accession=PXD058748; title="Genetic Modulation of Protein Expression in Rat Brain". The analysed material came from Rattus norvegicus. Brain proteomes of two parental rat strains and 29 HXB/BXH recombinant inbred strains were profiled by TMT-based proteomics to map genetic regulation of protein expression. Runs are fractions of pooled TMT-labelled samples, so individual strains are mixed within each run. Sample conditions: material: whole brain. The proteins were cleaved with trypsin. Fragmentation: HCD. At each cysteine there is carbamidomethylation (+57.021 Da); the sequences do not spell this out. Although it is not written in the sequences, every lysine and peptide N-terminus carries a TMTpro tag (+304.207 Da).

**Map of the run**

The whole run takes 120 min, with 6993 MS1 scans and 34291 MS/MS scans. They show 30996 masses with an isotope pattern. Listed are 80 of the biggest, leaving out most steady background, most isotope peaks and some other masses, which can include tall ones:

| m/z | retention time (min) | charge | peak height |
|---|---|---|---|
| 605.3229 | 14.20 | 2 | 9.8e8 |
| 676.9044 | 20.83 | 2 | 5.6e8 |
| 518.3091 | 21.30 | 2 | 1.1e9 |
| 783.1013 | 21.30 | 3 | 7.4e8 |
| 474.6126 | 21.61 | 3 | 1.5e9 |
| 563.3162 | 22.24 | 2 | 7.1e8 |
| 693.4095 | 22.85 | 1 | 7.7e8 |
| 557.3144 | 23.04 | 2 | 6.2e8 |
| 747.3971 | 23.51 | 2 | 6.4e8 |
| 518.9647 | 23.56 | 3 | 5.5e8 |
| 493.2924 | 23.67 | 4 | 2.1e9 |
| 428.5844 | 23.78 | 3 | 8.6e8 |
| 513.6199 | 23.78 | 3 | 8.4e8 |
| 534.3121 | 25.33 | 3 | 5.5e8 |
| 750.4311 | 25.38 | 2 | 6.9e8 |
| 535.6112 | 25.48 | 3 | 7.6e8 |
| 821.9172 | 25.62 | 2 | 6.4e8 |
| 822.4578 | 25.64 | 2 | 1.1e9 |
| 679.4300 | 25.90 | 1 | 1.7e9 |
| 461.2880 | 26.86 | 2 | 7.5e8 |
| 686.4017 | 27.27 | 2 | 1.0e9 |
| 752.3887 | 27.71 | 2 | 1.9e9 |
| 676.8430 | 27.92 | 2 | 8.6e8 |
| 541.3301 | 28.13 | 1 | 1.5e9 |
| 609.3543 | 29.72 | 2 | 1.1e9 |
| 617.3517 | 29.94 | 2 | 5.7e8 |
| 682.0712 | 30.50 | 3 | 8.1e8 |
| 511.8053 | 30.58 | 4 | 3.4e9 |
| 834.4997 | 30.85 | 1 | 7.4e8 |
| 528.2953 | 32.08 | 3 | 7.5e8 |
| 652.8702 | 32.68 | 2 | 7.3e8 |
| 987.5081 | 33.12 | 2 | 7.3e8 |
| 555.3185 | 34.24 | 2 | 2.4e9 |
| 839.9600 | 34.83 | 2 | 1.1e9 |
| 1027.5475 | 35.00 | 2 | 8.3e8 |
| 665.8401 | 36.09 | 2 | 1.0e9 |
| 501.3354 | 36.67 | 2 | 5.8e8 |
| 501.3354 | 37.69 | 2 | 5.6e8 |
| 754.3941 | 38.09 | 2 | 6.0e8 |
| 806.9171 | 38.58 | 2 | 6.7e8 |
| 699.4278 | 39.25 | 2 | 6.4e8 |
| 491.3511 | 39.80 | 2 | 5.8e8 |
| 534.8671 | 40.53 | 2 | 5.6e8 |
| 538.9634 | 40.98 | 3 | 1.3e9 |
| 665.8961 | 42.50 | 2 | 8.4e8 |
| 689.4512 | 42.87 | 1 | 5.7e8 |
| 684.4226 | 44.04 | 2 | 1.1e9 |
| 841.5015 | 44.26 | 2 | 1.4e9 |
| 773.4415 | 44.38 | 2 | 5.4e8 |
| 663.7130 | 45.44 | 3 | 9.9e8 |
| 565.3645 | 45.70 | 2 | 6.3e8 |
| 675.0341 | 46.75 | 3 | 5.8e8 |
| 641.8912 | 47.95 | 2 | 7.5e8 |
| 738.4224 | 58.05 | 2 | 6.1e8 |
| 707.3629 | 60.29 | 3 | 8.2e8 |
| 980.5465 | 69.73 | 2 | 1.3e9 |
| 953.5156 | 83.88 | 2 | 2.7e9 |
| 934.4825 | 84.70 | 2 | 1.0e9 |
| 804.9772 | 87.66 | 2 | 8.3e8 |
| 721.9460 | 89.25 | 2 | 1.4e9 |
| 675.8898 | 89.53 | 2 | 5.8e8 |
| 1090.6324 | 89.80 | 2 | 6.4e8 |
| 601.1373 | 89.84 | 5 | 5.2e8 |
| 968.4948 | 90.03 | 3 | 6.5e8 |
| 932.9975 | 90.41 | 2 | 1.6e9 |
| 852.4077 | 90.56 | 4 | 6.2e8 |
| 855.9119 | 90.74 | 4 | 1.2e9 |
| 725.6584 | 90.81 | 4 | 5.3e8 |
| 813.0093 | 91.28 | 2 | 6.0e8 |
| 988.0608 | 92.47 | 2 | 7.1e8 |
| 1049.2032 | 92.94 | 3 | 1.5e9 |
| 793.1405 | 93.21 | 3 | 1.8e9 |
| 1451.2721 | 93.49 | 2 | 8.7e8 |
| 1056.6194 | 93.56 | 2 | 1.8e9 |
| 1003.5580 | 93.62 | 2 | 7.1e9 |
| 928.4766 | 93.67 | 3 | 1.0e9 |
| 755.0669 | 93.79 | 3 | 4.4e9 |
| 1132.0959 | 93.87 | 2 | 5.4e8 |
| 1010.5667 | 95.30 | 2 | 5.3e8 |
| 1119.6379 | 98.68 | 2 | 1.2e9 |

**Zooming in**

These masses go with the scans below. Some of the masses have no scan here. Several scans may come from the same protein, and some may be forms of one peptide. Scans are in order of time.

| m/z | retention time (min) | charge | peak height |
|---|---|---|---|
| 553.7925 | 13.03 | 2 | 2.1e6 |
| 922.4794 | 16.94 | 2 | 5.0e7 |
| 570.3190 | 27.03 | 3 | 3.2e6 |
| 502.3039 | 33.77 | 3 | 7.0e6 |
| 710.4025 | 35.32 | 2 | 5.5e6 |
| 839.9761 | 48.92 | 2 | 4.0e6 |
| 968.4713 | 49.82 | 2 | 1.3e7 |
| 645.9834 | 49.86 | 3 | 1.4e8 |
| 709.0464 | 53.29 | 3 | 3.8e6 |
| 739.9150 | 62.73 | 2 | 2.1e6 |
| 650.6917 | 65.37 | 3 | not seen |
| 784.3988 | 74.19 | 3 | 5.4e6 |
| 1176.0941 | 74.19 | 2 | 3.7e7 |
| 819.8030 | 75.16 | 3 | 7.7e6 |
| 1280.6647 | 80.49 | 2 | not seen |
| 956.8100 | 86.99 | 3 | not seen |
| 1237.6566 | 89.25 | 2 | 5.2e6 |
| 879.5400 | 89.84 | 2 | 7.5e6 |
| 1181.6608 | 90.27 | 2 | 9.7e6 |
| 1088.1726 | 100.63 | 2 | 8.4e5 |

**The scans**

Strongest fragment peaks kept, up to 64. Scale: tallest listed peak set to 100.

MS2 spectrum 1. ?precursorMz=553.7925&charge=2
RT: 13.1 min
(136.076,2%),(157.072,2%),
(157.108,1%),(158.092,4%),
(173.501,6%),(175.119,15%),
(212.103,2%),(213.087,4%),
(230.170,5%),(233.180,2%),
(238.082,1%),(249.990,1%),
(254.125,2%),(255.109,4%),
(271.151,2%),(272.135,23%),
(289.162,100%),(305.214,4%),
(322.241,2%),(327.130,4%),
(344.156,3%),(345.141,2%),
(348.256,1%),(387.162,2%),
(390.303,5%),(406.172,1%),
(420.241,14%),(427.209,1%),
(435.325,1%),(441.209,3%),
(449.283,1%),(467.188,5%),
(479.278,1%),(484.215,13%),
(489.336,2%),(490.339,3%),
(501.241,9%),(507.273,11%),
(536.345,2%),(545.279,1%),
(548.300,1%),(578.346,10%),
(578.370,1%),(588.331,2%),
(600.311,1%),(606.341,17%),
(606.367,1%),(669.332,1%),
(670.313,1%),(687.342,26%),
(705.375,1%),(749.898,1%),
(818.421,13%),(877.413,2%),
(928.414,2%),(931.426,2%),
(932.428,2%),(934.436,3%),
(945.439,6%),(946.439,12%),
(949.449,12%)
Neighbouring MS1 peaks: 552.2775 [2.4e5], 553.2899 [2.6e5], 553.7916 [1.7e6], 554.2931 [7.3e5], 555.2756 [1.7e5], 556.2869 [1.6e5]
Assignment: DSVPDNR, fairly confident
Assignments: 175.119 y1+, 289.162 y2+, 501.241 y4+, 600.311 y5+, 687.342 y6+, 420.241 b1+, 507.273 b2+, 606.341 b3+, 818.421 b5+, 157.108 y1-H2O+, 158.092 y1-NH3+, 271.151 y2-H2O+, 272.135 y2-NH3+, 387.162 y3-NH3+, 484.215 y4-NH3+, 669.332 y6-H2O+, 670.313 y6-NH3+, 588.331 b3-H2O+, 479.278 a2+, 578.346 a3+, 545.279 precursor-NH3++, 213.087 PD internal, 327.130 PDN internal, 305.214 intact tag

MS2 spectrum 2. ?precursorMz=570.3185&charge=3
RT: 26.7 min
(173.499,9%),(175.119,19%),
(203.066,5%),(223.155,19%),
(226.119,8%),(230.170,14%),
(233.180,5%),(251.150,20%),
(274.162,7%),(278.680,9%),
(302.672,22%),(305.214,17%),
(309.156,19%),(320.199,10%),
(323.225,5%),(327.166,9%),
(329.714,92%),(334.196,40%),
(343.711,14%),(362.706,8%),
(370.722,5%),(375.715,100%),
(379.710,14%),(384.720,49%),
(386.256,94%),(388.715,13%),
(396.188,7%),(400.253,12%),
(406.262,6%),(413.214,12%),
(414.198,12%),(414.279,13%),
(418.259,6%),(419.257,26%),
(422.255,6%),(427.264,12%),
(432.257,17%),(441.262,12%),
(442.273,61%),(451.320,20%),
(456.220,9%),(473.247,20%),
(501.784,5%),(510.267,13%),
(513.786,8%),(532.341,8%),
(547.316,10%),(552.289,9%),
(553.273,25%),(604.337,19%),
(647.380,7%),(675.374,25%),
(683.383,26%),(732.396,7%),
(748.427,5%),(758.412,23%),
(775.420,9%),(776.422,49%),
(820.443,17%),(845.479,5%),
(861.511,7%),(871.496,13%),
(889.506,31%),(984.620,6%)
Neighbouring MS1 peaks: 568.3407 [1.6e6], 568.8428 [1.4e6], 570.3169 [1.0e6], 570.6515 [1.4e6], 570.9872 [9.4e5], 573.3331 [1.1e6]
Assignment: NQGATIHLPPSNR, confident
Assignments: 175.119 y1+, 473.247 y4+, 683.383 y6+, 820.443 y7+, 419.257 b1+, 547.316 b2+, 604.337 b3+, 675.374 b4+, 776.422 b5+, 889.506 b6+, 513.786 b7++, 456.220 y4-NH3+, 552.289 y5-H2O+, 553.273 y5-NH3+, 758.412 b5-H2O+, 871.496 b6-H2O+, 647.380 a4+, 748.427 a5+, 861.511 a6+, 396.188 PPSN internal, 305.214 intact tag

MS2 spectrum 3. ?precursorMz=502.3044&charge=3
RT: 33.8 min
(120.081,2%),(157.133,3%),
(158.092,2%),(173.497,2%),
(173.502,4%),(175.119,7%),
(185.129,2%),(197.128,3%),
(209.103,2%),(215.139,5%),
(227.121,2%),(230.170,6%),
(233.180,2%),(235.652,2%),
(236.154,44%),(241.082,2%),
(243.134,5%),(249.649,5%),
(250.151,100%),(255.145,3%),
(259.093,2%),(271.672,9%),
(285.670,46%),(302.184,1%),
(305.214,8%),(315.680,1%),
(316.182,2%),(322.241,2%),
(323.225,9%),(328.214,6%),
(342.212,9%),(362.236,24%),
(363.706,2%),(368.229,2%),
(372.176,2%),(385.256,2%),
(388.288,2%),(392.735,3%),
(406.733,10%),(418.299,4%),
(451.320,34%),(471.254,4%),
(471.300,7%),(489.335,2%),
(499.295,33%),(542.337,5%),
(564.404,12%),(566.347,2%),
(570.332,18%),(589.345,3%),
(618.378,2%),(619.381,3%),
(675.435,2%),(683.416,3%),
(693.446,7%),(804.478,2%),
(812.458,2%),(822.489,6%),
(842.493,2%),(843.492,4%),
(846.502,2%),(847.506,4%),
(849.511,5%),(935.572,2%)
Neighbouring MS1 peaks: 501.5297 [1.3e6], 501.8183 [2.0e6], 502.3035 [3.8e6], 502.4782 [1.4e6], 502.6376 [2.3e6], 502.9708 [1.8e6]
Assignment: GHALEEIK, confident
Assignments: 451.320 y1+, 564.404 y2+, 693.446 y3+, 822.489 y4+, 935.572 y5+, 362.236 b1+, 499.295 b2+, 250.151 b2++, 570.332 b3+, 285.670 b3++, 683.416 b4+, 342.212 b4++, 812.458 b5+, 406.733 b5++, 471.254 b6++, 675.435 y3-H2O+, 804.478 y4-H2O+, 471.300 a2+, 542.337 a3+, 157.133 AL-CO internal, 185.129 AL internal, 209.103 HA internal, 215.139 LE-CO internal, 241.082 EE-H2O internal, 243.134 LE internal, 259.093 EE internal, 372.176 LEE internal, 305.214 intact tag

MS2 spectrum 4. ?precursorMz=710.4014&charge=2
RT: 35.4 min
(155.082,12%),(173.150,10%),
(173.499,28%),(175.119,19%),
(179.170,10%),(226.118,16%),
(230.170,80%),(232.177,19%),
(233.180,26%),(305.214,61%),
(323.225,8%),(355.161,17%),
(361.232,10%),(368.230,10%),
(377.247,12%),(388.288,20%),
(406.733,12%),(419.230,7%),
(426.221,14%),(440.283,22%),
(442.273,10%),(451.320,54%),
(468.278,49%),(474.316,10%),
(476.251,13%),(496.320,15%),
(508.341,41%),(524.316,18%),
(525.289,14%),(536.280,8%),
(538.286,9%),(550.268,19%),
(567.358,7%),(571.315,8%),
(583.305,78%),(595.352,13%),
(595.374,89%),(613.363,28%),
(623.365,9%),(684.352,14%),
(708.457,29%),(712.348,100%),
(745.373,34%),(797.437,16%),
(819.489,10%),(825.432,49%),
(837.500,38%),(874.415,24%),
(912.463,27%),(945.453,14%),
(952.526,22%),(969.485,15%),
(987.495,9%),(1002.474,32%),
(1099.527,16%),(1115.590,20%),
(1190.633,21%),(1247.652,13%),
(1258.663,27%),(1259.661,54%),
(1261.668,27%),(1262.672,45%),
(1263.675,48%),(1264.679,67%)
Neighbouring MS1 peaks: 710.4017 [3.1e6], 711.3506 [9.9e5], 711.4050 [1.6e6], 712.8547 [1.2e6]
Assignment: YDEISGK, confident
Assignments: 451.320 y1+, 508.341 y2+, 595.374 y3+, 708.457 y4+, 837.500 y5+, 952.526 y6+, 468.278 b1+, 583.305 b2+, 712.348 b3+, 825.432 b4+, 912.463 b5+, 969.485 b6+, 819.489 y5-H2O+, 440.283 a1+, 684.352 a3+, 797.437 a4+, 305.214 intact tag

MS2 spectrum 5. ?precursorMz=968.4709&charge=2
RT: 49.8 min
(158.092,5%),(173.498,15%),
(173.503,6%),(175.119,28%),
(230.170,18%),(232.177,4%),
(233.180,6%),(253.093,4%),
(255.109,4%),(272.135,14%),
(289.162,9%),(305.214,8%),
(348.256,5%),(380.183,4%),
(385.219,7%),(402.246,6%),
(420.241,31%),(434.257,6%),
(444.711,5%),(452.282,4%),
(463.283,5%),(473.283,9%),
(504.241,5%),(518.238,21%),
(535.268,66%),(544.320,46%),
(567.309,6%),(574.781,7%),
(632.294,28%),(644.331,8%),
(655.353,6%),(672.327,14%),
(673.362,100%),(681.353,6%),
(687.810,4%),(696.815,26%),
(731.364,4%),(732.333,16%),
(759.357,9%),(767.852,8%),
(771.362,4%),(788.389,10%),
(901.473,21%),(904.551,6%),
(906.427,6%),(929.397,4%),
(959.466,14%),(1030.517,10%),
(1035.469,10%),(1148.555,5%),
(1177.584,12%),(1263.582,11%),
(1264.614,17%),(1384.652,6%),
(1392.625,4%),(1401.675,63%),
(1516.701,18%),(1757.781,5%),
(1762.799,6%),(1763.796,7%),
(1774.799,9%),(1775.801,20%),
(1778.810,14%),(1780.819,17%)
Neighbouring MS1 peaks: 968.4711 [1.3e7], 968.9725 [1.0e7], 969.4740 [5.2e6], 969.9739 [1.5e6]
Assignment: DDHSFELDEAALNR, confident
Assignments: 175.119 y1+, 289.162 y2+, 402.246 y3+, 473.283 y4+, 544.320 y5+, 673.362 y6+, 788.389 y7+, 901.473 y8+, 1030.517 y9+, 1177.584 y10+, 1264.614 y11+, 1401.675 y12+, 1516.701 y13+, 420.241 b1+, 535.268 b2+, 672.327 b3+, 759.357 b4+, 906.427 b5+, 1035.469 b6+, 1148.555 b7+, 574.781 b7++, 1263.582 b8+, 632.294 b8++, 1392.625 b9+, 696.815 b9++, 732.333 b10++, 767.852 b11++, 158.092 y1-NH3+, 272.135 y2-NH3+, 385.219 y3-NH3+, 655.353 y6-H2O+, 771.362 y7-NH3+, 1384.652 y12-NH3+, 687.810 b9-H2O++, 644.331 a3+, 731.364 a4+, 959.466 precursor-H2O++, 253.093 DH internal, 305.214 intact tag

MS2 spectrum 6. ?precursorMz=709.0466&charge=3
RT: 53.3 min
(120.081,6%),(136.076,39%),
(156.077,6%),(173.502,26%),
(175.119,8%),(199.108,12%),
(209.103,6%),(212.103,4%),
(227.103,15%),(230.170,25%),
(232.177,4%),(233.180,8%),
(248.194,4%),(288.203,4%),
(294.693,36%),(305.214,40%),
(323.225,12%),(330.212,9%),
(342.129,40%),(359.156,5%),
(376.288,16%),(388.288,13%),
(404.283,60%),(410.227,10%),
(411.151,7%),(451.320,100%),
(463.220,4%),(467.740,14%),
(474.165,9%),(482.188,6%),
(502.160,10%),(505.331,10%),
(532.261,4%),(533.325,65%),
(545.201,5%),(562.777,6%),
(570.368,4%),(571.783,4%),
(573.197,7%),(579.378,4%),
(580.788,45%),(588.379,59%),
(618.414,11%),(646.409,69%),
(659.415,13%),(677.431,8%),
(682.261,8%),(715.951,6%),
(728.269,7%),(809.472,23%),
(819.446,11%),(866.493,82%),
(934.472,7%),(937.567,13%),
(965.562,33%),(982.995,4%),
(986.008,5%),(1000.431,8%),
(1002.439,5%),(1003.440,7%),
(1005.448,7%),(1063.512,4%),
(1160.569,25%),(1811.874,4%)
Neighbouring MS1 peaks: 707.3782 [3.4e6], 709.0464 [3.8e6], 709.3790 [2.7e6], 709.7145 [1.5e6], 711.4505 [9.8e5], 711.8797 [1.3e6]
Assignment: VEIYGVPEDCAHK, confident
Assignments: 451.320 y1+, 588.379 y2+, 294.693 y2++, 659.415 y3+, 330.212 y3++, 819.446 y4+, 410.227 y4++, 934.472 y5+, 467.740 y5++, 1063.512 y6+, 532.261 y6++, 1160.569 y7+, 580.788 y7++, 404.283 b1+, 533.325 b2+, 646.409 b3+, 809.472 b4+, 866.493 b5+, 965.562 b6+, 570.368 y2-H2O+, 571.783 y7-H2O++, 376.288 a1+, 505.331 a2+, 618.414 a3+, 937.567 a6+, 199.108 PE-CO internal, 209.103 AH internal, 227.103 PE internal, 342.129 PED internal, 463.220 EIYG internal, 502.160 PEDC internal, 573.197 PEDCA internal, 136.076 immonium Y, 305.214 intact tag

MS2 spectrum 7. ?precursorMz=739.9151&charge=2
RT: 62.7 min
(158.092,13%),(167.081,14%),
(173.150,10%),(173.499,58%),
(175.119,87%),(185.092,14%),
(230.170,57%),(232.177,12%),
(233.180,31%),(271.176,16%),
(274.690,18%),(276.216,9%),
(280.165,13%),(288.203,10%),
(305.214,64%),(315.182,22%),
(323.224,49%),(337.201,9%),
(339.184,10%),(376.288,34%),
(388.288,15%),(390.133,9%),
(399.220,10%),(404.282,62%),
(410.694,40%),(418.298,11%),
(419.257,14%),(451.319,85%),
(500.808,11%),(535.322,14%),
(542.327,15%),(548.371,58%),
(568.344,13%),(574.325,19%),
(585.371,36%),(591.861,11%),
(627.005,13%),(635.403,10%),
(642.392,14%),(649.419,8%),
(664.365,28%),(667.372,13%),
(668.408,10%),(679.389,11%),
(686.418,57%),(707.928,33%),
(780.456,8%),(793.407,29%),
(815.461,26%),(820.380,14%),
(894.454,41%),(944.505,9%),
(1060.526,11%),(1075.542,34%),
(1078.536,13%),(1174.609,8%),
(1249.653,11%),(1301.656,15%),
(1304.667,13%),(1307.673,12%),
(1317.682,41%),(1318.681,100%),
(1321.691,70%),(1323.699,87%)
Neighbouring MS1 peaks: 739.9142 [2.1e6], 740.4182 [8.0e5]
Assignment: VMEETPSILR, confident
Assignments: 175.119 y1+, 288.203 y2+, 585.371 y5+, 686.418 y6+, 815.461 y7+, 944.505 y8+, 1075.542 y9+, 404.282 b1+, 535.322 b2+, 664.365 b3+, 793.407 b4+, 894.454 b5+, 1078.536 b7+, 158.092 y1-NH3+, 271.176 y2-NH3+, 568.344 y5-NH3+, 668.408 y6-H2O+, 1060.526 b7-H2O+, 376.288 a1+, 390.133 MEE internal, 399.220 TPSI internal, 305.214 intact tag

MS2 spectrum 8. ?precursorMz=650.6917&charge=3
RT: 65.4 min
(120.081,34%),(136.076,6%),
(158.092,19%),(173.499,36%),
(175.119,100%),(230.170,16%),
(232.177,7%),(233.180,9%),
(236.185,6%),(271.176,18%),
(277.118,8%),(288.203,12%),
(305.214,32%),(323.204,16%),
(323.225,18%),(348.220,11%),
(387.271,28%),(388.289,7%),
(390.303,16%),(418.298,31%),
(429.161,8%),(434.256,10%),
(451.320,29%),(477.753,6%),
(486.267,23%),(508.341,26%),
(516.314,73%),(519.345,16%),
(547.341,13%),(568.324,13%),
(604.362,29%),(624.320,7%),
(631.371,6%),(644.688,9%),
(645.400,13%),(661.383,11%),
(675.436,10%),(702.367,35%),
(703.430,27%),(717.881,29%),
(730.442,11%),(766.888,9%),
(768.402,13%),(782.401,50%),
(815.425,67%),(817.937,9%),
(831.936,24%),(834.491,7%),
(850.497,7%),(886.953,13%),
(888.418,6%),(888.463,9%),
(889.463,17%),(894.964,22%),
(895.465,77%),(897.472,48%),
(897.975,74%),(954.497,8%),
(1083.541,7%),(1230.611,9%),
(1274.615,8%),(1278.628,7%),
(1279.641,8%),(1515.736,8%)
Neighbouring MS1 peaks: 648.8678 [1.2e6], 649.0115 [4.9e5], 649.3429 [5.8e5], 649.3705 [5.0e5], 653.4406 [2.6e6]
Assignment: IEGVFERPSDEVIR, confident
Assignments: 175.119 y1+, 288.203 y2+, 387.271 y3+, 516.314 y4+, 815.425 y7+, 486.267 y8++, 624.320 y10++, 702.367 y12++, 766.888 y13++, 418.298 b1+, 547.341 b2+, 604.362 b3+, 703.430 b4+, 850.497 b5+, 568.324 b7++, 717.881 b10++, 782.401 b11++, 831.936 b12++, 158.092 y1-NH3+, 271.176 y2-NH3+, 954.497 y8-NH3+, 477.753 y8-NH3++, 1083.541 y9-NH3+, 1230.611 y10-NH3+, 1515.736 y13-NH3+, 390.303 a1+, 519.345 a2+, 675.436 a4+, 644.688 precursor-H2O+++, 277.118 FE internal, 429.161 PSDE internal, 120.081 immonium F, 305.214 intact tag

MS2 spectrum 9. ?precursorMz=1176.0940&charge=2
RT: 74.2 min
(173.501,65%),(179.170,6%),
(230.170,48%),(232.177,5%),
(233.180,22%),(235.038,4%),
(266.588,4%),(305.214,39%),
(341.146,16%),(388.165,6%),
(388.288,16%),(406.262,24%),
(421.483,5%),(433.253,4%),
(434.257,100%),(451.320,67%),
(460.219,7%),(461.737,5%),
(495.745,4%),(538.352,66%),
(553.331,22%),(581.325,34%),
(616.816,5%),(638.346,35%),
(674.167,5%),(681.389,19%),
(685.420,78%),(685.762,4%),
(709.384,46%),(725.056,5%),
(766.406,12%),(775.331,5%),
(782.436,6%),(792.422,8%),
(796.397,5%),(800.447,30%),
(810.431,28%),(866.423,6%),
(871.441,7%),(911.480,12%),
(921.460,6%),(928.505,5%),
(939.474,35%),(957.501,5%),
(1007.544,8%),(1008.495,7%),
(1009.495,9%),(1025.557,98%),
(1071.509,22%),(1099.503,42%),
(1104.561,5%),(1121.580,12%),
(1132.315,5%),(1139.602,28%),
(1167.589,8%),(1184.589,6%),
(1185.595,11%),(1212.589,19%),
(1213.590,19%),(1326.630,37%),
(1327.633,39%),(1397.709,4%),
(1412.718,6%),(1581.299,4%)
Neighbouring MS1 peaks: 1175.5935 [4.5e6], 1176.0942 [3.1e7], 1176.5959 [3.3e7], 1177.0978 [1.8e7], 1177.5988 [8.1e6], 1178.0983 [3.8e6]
Assignment: EFGATECINPQDFSK, confident
Assignments: 451.320 y1+, 538.352 y2+, 685.420 y3+, 800.447 y4+, 928.505 y5+, 1025.557 y6+, 1139.602 y7+, 1412.718 y9+, 434.257 b1+, 581.325 b2+, 638.346 b3+, 709.384 b4+, 810.431 b5+, 939.474 b6+, 1099.503 b7+, 1212.589 b8+, 1326.630 b9+, 782.436 y4-H2O+, 911.480 y5-NH3+, 1007.544 y6-H2O+, 792.422 b5-H2O+, 921.460 b6-H2O+, 406.262 a1+, 553.331 a2+, 681.389 a4+, 1071.509 a7+, 1184.589 a8+, 1167.589 precursor-NH3++, 341.146 PQD internal, 388.165 CIN internal, 305.214 intact tag, 1213.590 b8+ isotope, 1327.633 b9+ isotope

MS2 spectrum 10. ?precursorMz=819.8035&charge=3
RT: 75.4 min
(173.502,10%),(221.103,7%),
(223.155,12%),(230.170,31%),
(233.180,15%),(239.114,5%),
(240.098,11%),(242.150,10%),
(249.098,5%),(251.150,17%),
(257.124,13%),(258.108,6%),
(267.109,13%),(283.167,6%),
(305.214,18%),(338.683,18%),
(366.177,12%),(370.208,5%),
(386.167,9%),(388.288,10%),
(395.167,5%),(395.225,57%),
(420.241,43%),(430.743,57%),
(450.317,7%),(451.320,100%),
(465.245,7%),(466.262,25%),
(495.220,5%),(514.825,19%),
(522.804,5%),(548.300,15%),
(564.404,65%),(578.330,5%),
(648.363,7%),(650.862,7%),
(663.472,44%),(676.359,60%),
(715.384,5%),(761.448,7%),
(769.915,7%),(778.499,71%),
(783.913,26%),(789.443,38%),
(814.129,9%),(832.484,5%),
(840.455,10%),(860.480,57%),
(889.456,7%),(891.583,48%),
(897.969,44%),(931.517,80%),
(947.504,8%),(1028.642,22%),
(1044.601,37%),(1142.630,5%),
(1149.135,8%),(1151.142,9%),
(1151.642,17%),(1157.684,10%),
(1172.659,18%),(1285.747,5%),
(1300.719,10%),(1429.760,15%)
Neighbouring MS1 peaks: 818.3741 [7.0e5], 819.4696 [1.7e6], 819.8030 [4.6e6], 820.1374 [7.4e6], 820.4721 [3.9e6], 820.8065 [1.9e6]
Assignment: DQQLAALQQEHLDVIK, confident
Assignments: 451.320 y1+, 564.404 y2+, 663.472 y3+, 778.499 y4+, 891.583 y5+, 1028.642 y6+, 514.825 y6++, 1157.684 y7+, 1285.747 y8+, 420.241 b1+, 548.300 b2+, 676.359 b3+, 789.443 b4+, 860.480 b5+, 931.517 b6+, 1044.601 b7+, 1172.659 b8+, 1300.719 b9+, 1429.760 b10+, 783.913 b11++, 840.455 b12++, 897.969 b13++, 947.504 b14++, 889.456 b13-NH3++, 648.363 a3+, 761.448 a4+, 832.484 a5+, 814.129 precursor-NH3+++, 223.155 HL-CO internal, 239.114 EH-CO internal, 240.098 QE-H2O internal, 242.150 QL internal, 249.098 EH-H2O internal, 251.150 HL internal, 257.124 QQ internal, 258.108 QE internal, 267.109 EH internal, 366.177 HLD internal, 370.208 QQL internal, 386.167 QQE internal, 395.167 QEH internal, 465.245 HLDV internal, 495.220 EHLD internal, 305.214 intact tag

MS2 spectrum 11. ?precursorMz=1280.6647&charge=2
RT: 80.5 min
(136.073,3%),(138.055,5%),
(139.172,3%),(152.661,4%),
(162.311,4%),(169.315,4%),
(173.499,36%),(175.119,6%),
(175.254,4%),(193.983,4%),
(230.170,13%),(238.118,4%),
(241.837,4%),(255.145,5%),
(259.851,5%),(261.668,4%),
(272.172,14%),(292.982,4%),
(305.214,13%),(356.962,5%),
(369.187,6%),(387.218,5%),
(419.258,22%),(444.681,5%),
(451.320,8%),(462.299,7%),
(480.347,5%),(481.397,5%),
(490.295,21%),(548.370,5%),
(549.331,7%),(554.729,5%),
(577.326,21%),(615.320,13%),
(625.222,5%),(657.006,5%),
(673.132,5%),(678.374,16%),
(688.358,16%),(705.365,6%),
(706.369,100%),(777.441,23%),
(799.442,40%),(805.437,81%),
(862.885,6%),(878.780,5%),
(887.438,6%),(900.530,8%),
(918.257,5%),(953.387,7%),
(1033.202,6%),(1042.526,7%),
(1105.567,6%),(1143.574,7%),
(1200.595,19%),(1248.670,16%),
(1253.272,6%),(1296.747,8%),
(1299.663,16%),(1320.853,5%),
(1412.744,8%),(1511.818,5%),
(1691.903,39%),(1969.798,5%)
Assignment: NASEVPM(+15.99)VLVGTQDAISAANPR, confident
Assignments: 175.119 y1+, 272.172 y2+, 615.320 y6+, 799.442 y8+, 1042.526 y10+, 1143.574 y11+, 1200.595 y12+, 1299.663 y13+, 1412.744 y14+, 1511.818 y15+, 419.258 b1+, 490.295 b2+, 577.326 b3+, 706.369 b4+, 805.437 b5+, 255.145 y2-NH3+, 369.187 y3-NH3+, 1691.903 y17-CH4SO+, 688.358 b4-H2O+, 1296.747 b10-CH4SO+, 462.299 a2+, 549.331 a3+, 678.374 a4+, 777.441 a5+, 1248.670 precursor-CH4SO++, 305.214 intact tag

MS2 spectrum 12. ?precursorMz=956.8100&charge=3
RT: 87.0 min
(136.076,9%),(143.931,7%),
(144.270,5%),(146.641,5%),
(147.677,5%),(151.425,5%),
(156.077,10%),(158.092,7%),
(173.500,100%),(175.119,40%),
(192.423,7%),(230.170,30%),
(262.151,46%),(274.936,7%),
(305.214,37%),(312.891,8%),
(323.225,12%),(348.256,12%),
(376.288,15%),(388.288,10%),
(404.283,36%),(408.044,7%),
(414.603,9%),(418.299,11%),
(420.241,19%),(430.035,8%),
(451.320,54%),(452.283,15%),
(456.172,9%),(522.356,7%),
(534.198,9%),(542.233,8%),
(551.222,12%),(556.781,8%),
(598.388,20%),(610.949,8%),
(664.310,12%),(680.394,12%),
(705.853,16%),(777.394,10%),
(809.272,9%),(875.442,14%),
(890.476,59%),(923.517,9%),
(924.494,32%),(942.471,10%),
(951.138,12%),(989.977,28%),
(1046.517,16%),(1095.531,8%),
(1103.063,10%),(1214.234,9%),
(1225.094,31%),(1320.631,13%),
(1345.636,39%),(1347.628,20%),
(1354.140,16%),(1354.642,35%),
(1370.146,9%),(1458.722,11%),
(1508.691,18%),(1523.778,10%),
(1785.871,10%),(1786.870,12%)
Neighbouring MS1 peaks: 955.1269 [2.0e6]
Assignment: DFLSCRPTEIPENDILLCESR, confident
Assignments: 175.119 y1+, 262.151 y2+, 551.222 y4+, 664.310 y5+, 777.394 y6+, 890.476 y7+, 1345.636 y11+, 1458.722 y12+, 1785.871 y15+, 1225.094 y20++, 420.241 b1+, 680.394 b3+, 705.853 b9++, 1523.778 b10+, 875.442 b12++, 989.977 b14++, 1046.517 b15++, 1103.063 b16++, 158.092 y1-NH3+, 534.198 y4-NH3+, 951.138 precursor-NH3+++, 456.172 PEND internal, 305.214 intact tag, 1786.870 y15+ isotope

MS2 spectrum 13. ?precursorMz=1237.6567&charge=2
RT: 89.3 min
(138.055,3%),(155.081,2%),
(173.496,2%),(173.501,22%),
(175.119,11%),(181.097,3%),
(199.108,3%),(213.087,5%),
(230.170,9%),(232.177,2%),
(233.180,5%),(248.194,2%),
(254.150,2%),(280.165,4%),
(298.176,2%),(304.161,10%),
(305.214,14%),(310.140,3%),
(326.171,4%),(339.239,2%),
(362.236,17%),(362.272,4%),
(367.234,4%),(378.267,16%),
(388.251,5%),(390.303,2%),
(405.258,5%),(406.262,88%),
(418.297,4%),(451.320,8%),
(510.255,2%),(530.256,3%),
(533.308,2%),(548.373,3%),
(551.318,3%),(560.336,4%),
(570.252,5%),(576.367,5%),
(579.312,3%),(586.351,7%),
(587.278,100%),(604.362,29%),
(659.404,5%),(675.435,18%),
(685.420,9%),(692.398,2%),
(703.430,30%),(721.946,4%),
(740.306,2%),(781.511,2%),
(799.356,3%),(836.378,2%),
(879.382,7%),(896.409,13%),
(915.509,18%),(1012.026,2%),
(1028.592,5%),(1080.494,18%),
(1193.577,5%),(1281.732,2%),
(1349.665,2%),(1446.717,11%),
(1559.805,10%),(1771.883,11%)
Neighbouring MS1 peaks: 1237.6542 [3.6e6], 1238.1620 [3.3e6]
Assignment: TPTVPDLPGVLPSPPDGPEER, confident
Assignments: 175.119 y1+, 304.161 y2+, 530.256 y4+, 587.278 y5+, 799.356 y7+, 896.409 y8+, 1080.494 y10+, 1193.577 y11+, 1349.665 y13+, 1446.717 y14+, 1559.805 y15+, 1771.883 y17+, 406.262 b1+, 604.362 b3+, 703.430 b4+, 915.509 b6+, 1028.592 b7+, 1281.732 b10+, 570.252 y5-NH3+, 879.382 y8-NH3+, 586.351 b3-H2O+, 685.420 b4-H2O+, 378.267 a1+, 576.367 a3+, 675.435 a4+, 155.081 PG internal, 181.097 PT-H2O internal, 199.108 PT internal, 213.087 PD internal, 254.150 PGV internal, 280.165 PTV-H2O internal, 298.176 PTV internal, 310.140 PPD internal, 326.171 PDL internal, 367.234 LPGV internal, 510.255 PTVPD internal, 551.318 PGVLPS internal, 579.312 PDLPGV internal, 305.214 intact tag

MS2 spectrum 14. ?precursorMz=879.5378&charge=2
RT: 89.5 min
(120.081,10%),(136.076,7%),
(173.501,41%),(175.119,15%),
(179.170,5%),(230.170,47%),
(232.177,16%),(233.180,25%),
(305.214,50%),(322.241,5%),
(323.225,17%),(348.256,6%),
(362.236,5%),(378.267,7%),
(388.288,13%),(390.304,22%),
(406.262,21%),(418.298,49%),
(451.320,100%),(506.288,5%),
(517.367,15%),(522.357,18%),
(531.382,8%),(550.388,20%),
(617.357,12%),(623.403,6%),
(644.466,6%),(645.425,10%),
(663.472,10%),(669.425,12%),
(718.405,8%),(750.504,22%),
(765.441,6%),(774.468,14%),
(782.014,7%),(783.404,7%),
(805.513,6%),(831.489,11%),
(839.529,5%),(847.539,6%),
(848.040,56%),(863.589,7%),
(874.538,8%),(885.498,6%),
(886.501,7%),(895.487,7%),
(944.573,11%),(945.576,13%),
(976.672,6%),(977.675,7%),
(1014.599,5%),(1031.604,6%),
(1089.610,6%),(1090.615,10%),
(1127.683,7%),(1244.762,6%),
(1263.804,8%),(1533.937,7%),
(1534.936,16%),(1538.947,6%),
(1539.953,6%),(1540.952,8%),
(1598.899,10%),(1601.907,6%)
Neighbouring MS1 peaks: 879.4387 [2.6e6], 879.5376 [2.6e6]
Assignment: TM(+15.99)QTLLSLVK, confident
Assignments: 451.320 y1+, 550.388 y2+, 663.472 y3+, 750.504 y4+, 863.589 y5+, 976.672 y6+, 406.262 b1+, 895.487 b5+, 617.357 b3-CH4SO+, 718.405 b4-CH4SO+, 831.489 b5-CH4SO+, 944.573 b6-CH4SO+, 1031.604 b7-CH4SO+, 378.267 a1+, 847.539 precursor-CH4SO++, 305.214 intact tag, 945.576 b6-CH4SO+ isotope, 977.675 y6+ isotope

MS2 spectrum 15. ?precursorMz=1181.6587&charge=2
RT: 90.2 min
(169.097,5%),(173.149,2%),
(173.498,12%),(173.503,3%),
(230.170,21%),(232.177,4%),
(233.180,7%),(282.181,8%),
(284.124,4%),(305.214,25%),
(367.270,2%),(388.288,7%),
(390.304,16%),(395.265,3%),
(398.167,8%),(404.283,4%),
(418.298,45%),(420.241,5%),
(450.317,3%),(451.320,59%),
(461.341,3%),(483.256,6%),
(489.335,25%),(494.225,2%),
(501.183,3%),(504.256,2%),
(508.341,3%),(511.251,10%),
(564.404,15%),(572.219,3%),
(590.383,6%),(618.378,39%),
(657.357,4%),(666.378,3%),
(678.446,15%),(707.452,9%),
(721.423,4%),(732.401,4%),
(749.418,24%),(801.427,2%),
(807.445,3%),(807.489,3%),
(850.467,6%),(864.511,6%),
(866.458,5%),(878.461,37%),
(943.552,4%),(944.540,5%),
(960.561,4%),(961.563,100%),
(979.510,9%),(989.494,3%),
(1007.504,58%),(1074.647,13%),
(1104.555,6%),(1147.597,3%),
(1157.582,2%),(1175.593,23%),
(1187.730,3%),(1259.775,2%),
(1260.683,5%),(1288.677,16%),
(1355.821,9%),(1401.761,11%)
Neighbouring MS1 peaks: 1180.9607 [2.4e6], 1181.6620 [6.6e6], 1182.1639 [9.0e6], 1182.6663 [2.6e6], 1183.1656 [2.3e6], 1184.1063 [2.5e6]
Assignment: LAEMEEPALLPGENIK, confident
Assignments: 451.320 y1+, 564.404 y2+, 678.446 y3+, 807.489 y4+, 864.511 y5+, 961.563 y6+, 1074.647 y7+, 1187.730 y8+, 1355.821 y10+, 418.298 b1+, 489.335 b2+, 618.378 b3+, 749.418 b4+, 878.461 b5+, 1007.504 b6+, 1104.555 b7+, 1175.593 b8+, 1288.677 b9+, 1401.761 b10+, 943.552 y6-H2O+, 944.540 y6-NH3+, 989.494 b6-H2O+, 1157.582 b8-H2O+, 390.304 a1+, 461.341 a2+, 590.383 a3+, 721.423 a4+, 850.467 a5+, 979.510 a6+, 1147.597 a8+, 1260.683 a9+, 169.097 PA internal, 282.181 PAL internal, 284.124 PGE internal, 395.265 PALL internal, 398.167 PGEN internal, 511.251 PGENI internal, 305.214 intact tag

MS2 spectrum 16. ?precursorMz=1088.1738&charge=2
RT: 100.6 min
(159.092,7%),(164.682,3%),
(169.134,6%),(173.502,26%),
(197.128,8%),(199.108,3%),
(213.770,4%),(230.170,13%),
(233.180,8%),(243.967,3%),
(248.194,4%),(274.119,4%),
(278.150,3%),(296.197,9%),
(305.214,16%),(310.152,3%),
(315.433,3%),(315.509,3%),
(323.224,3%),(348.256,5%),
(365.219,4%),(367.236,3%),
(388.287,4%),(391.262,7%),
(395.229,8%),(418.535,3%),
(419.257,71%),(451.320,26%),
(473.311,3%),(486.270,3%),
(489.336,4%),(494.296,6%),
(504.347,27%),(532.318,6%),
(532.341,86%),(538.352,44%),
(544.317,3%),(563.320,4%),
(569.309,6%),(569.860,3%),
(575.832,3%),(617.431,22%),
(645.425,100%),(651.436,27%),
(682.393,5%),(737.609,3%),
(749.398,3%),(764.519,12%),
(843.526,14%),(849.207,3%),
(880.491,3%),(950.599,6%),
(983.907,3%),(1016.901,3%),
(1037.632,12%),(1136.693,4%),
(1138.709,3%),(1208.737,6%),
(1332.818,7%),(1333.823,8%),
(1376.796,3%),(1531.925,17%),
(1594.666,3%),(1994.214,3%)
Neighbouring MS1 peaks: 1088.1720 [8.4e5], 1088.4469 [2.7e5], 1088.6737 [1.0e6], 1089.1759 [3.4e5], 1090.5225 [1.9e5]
Assignment: NLLPTPVVSWLISK, confident
Assignments: 451.320 y1+, 538.352 y2+, 651.436 y3+, 764.519 y4+, 950.599 y5+, 1037.632 y6+, 1136.693 y7+, 1332.818 y9+, 419.257 b1+, 532.341 b2+, 645.425 b3+, 843.526 b5+, 1138.709 b8+, 391.262 a1+, 504.347 a2+, 617.431 a3+, 169.134 PV-CO internal, 197.128 PV internal, 199.108 PT internal, 274.119 SW internal, 296.197 PVV internal, 395.229 PTPV internal, 486.270 VSWL internal, 494.296 PTPVV internal, 569.309 PVVSW internal, 682.393 PVVSWL internal, 159.092 immonium W, 305.214 intact tag, 1333.823 y9+ isotope

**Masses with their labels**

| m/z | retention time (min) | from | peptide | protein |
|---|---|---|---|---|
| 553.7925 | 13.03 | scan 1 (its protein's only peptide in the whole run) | DSVPDNR | Rtraf (rests on one peptide) |
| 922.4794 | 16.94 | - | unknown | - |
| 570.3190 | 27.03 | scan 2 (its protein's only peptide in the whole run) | NQGATIHLPPSNR | Cyfip1 (rests on one peptide) |
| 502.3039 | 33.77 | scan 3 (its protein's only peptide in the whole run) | GHALEEIK | Khdrbs3 (rests on one peptide) |
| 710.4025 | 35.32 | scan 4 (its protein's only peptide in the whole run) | YDEISGK | Tenm2 (rests on one peptide) |
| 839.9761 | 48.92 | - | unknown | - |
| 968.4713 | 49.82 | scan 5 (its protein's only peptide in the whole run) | DDHSFELDEAALNR | Atl1 (rests on one peptide) |
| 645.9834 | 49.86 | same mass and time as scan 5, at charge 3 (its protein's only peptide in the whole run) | DDHSFELDEAALNR | Atl1 (rests on one peptide) |
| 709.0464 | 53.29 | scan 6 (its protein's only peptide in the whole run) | VEIYGVPEDCAHK | Plcd3 (rests on one peptide) |
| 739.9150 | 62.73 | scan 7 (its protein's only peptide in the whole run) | VMEETPSILR | Rab11fip2 (rests on one peptide) |
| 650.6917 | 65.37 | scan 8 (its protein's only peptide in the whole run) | IEGVFERPSDEVIR | Itpk1 (rests on one peptide) |
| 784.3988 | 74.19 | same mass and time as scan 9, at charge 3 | EFGATECINPQDFSK | Adh5 |
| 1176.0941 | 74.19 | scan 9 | EFGATECINPQDFSK | Adh5 |
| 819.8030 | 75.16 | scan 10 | DQQLAALQQEHLDVIK | Golga3 |
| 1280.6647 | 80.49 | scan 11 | NASEVPM(+15.99)VLVGTQDAISAANPR | Agap3 |
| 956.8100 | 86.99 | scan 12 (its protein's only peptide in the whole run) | DFLSCRPTEIPENDILLCESR | Pbrm1 (rests on one peptide) |
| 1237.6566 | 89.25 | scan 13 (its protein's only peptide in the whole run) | TPTVPDLPGVLPSPPDGPEER | Mtss1 (rests on one peptide) |
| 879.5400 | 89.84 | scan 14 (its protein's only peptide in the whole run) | TM(+15.99)QTLLSLVK | Hprt1 (rests on one peptide) |
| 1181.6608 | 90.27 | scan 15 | LAEMEEPALLPGENIK | Mtmr2 |
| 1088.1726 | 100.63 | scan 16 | NLLPTPVVSWLISK | Fmo1 |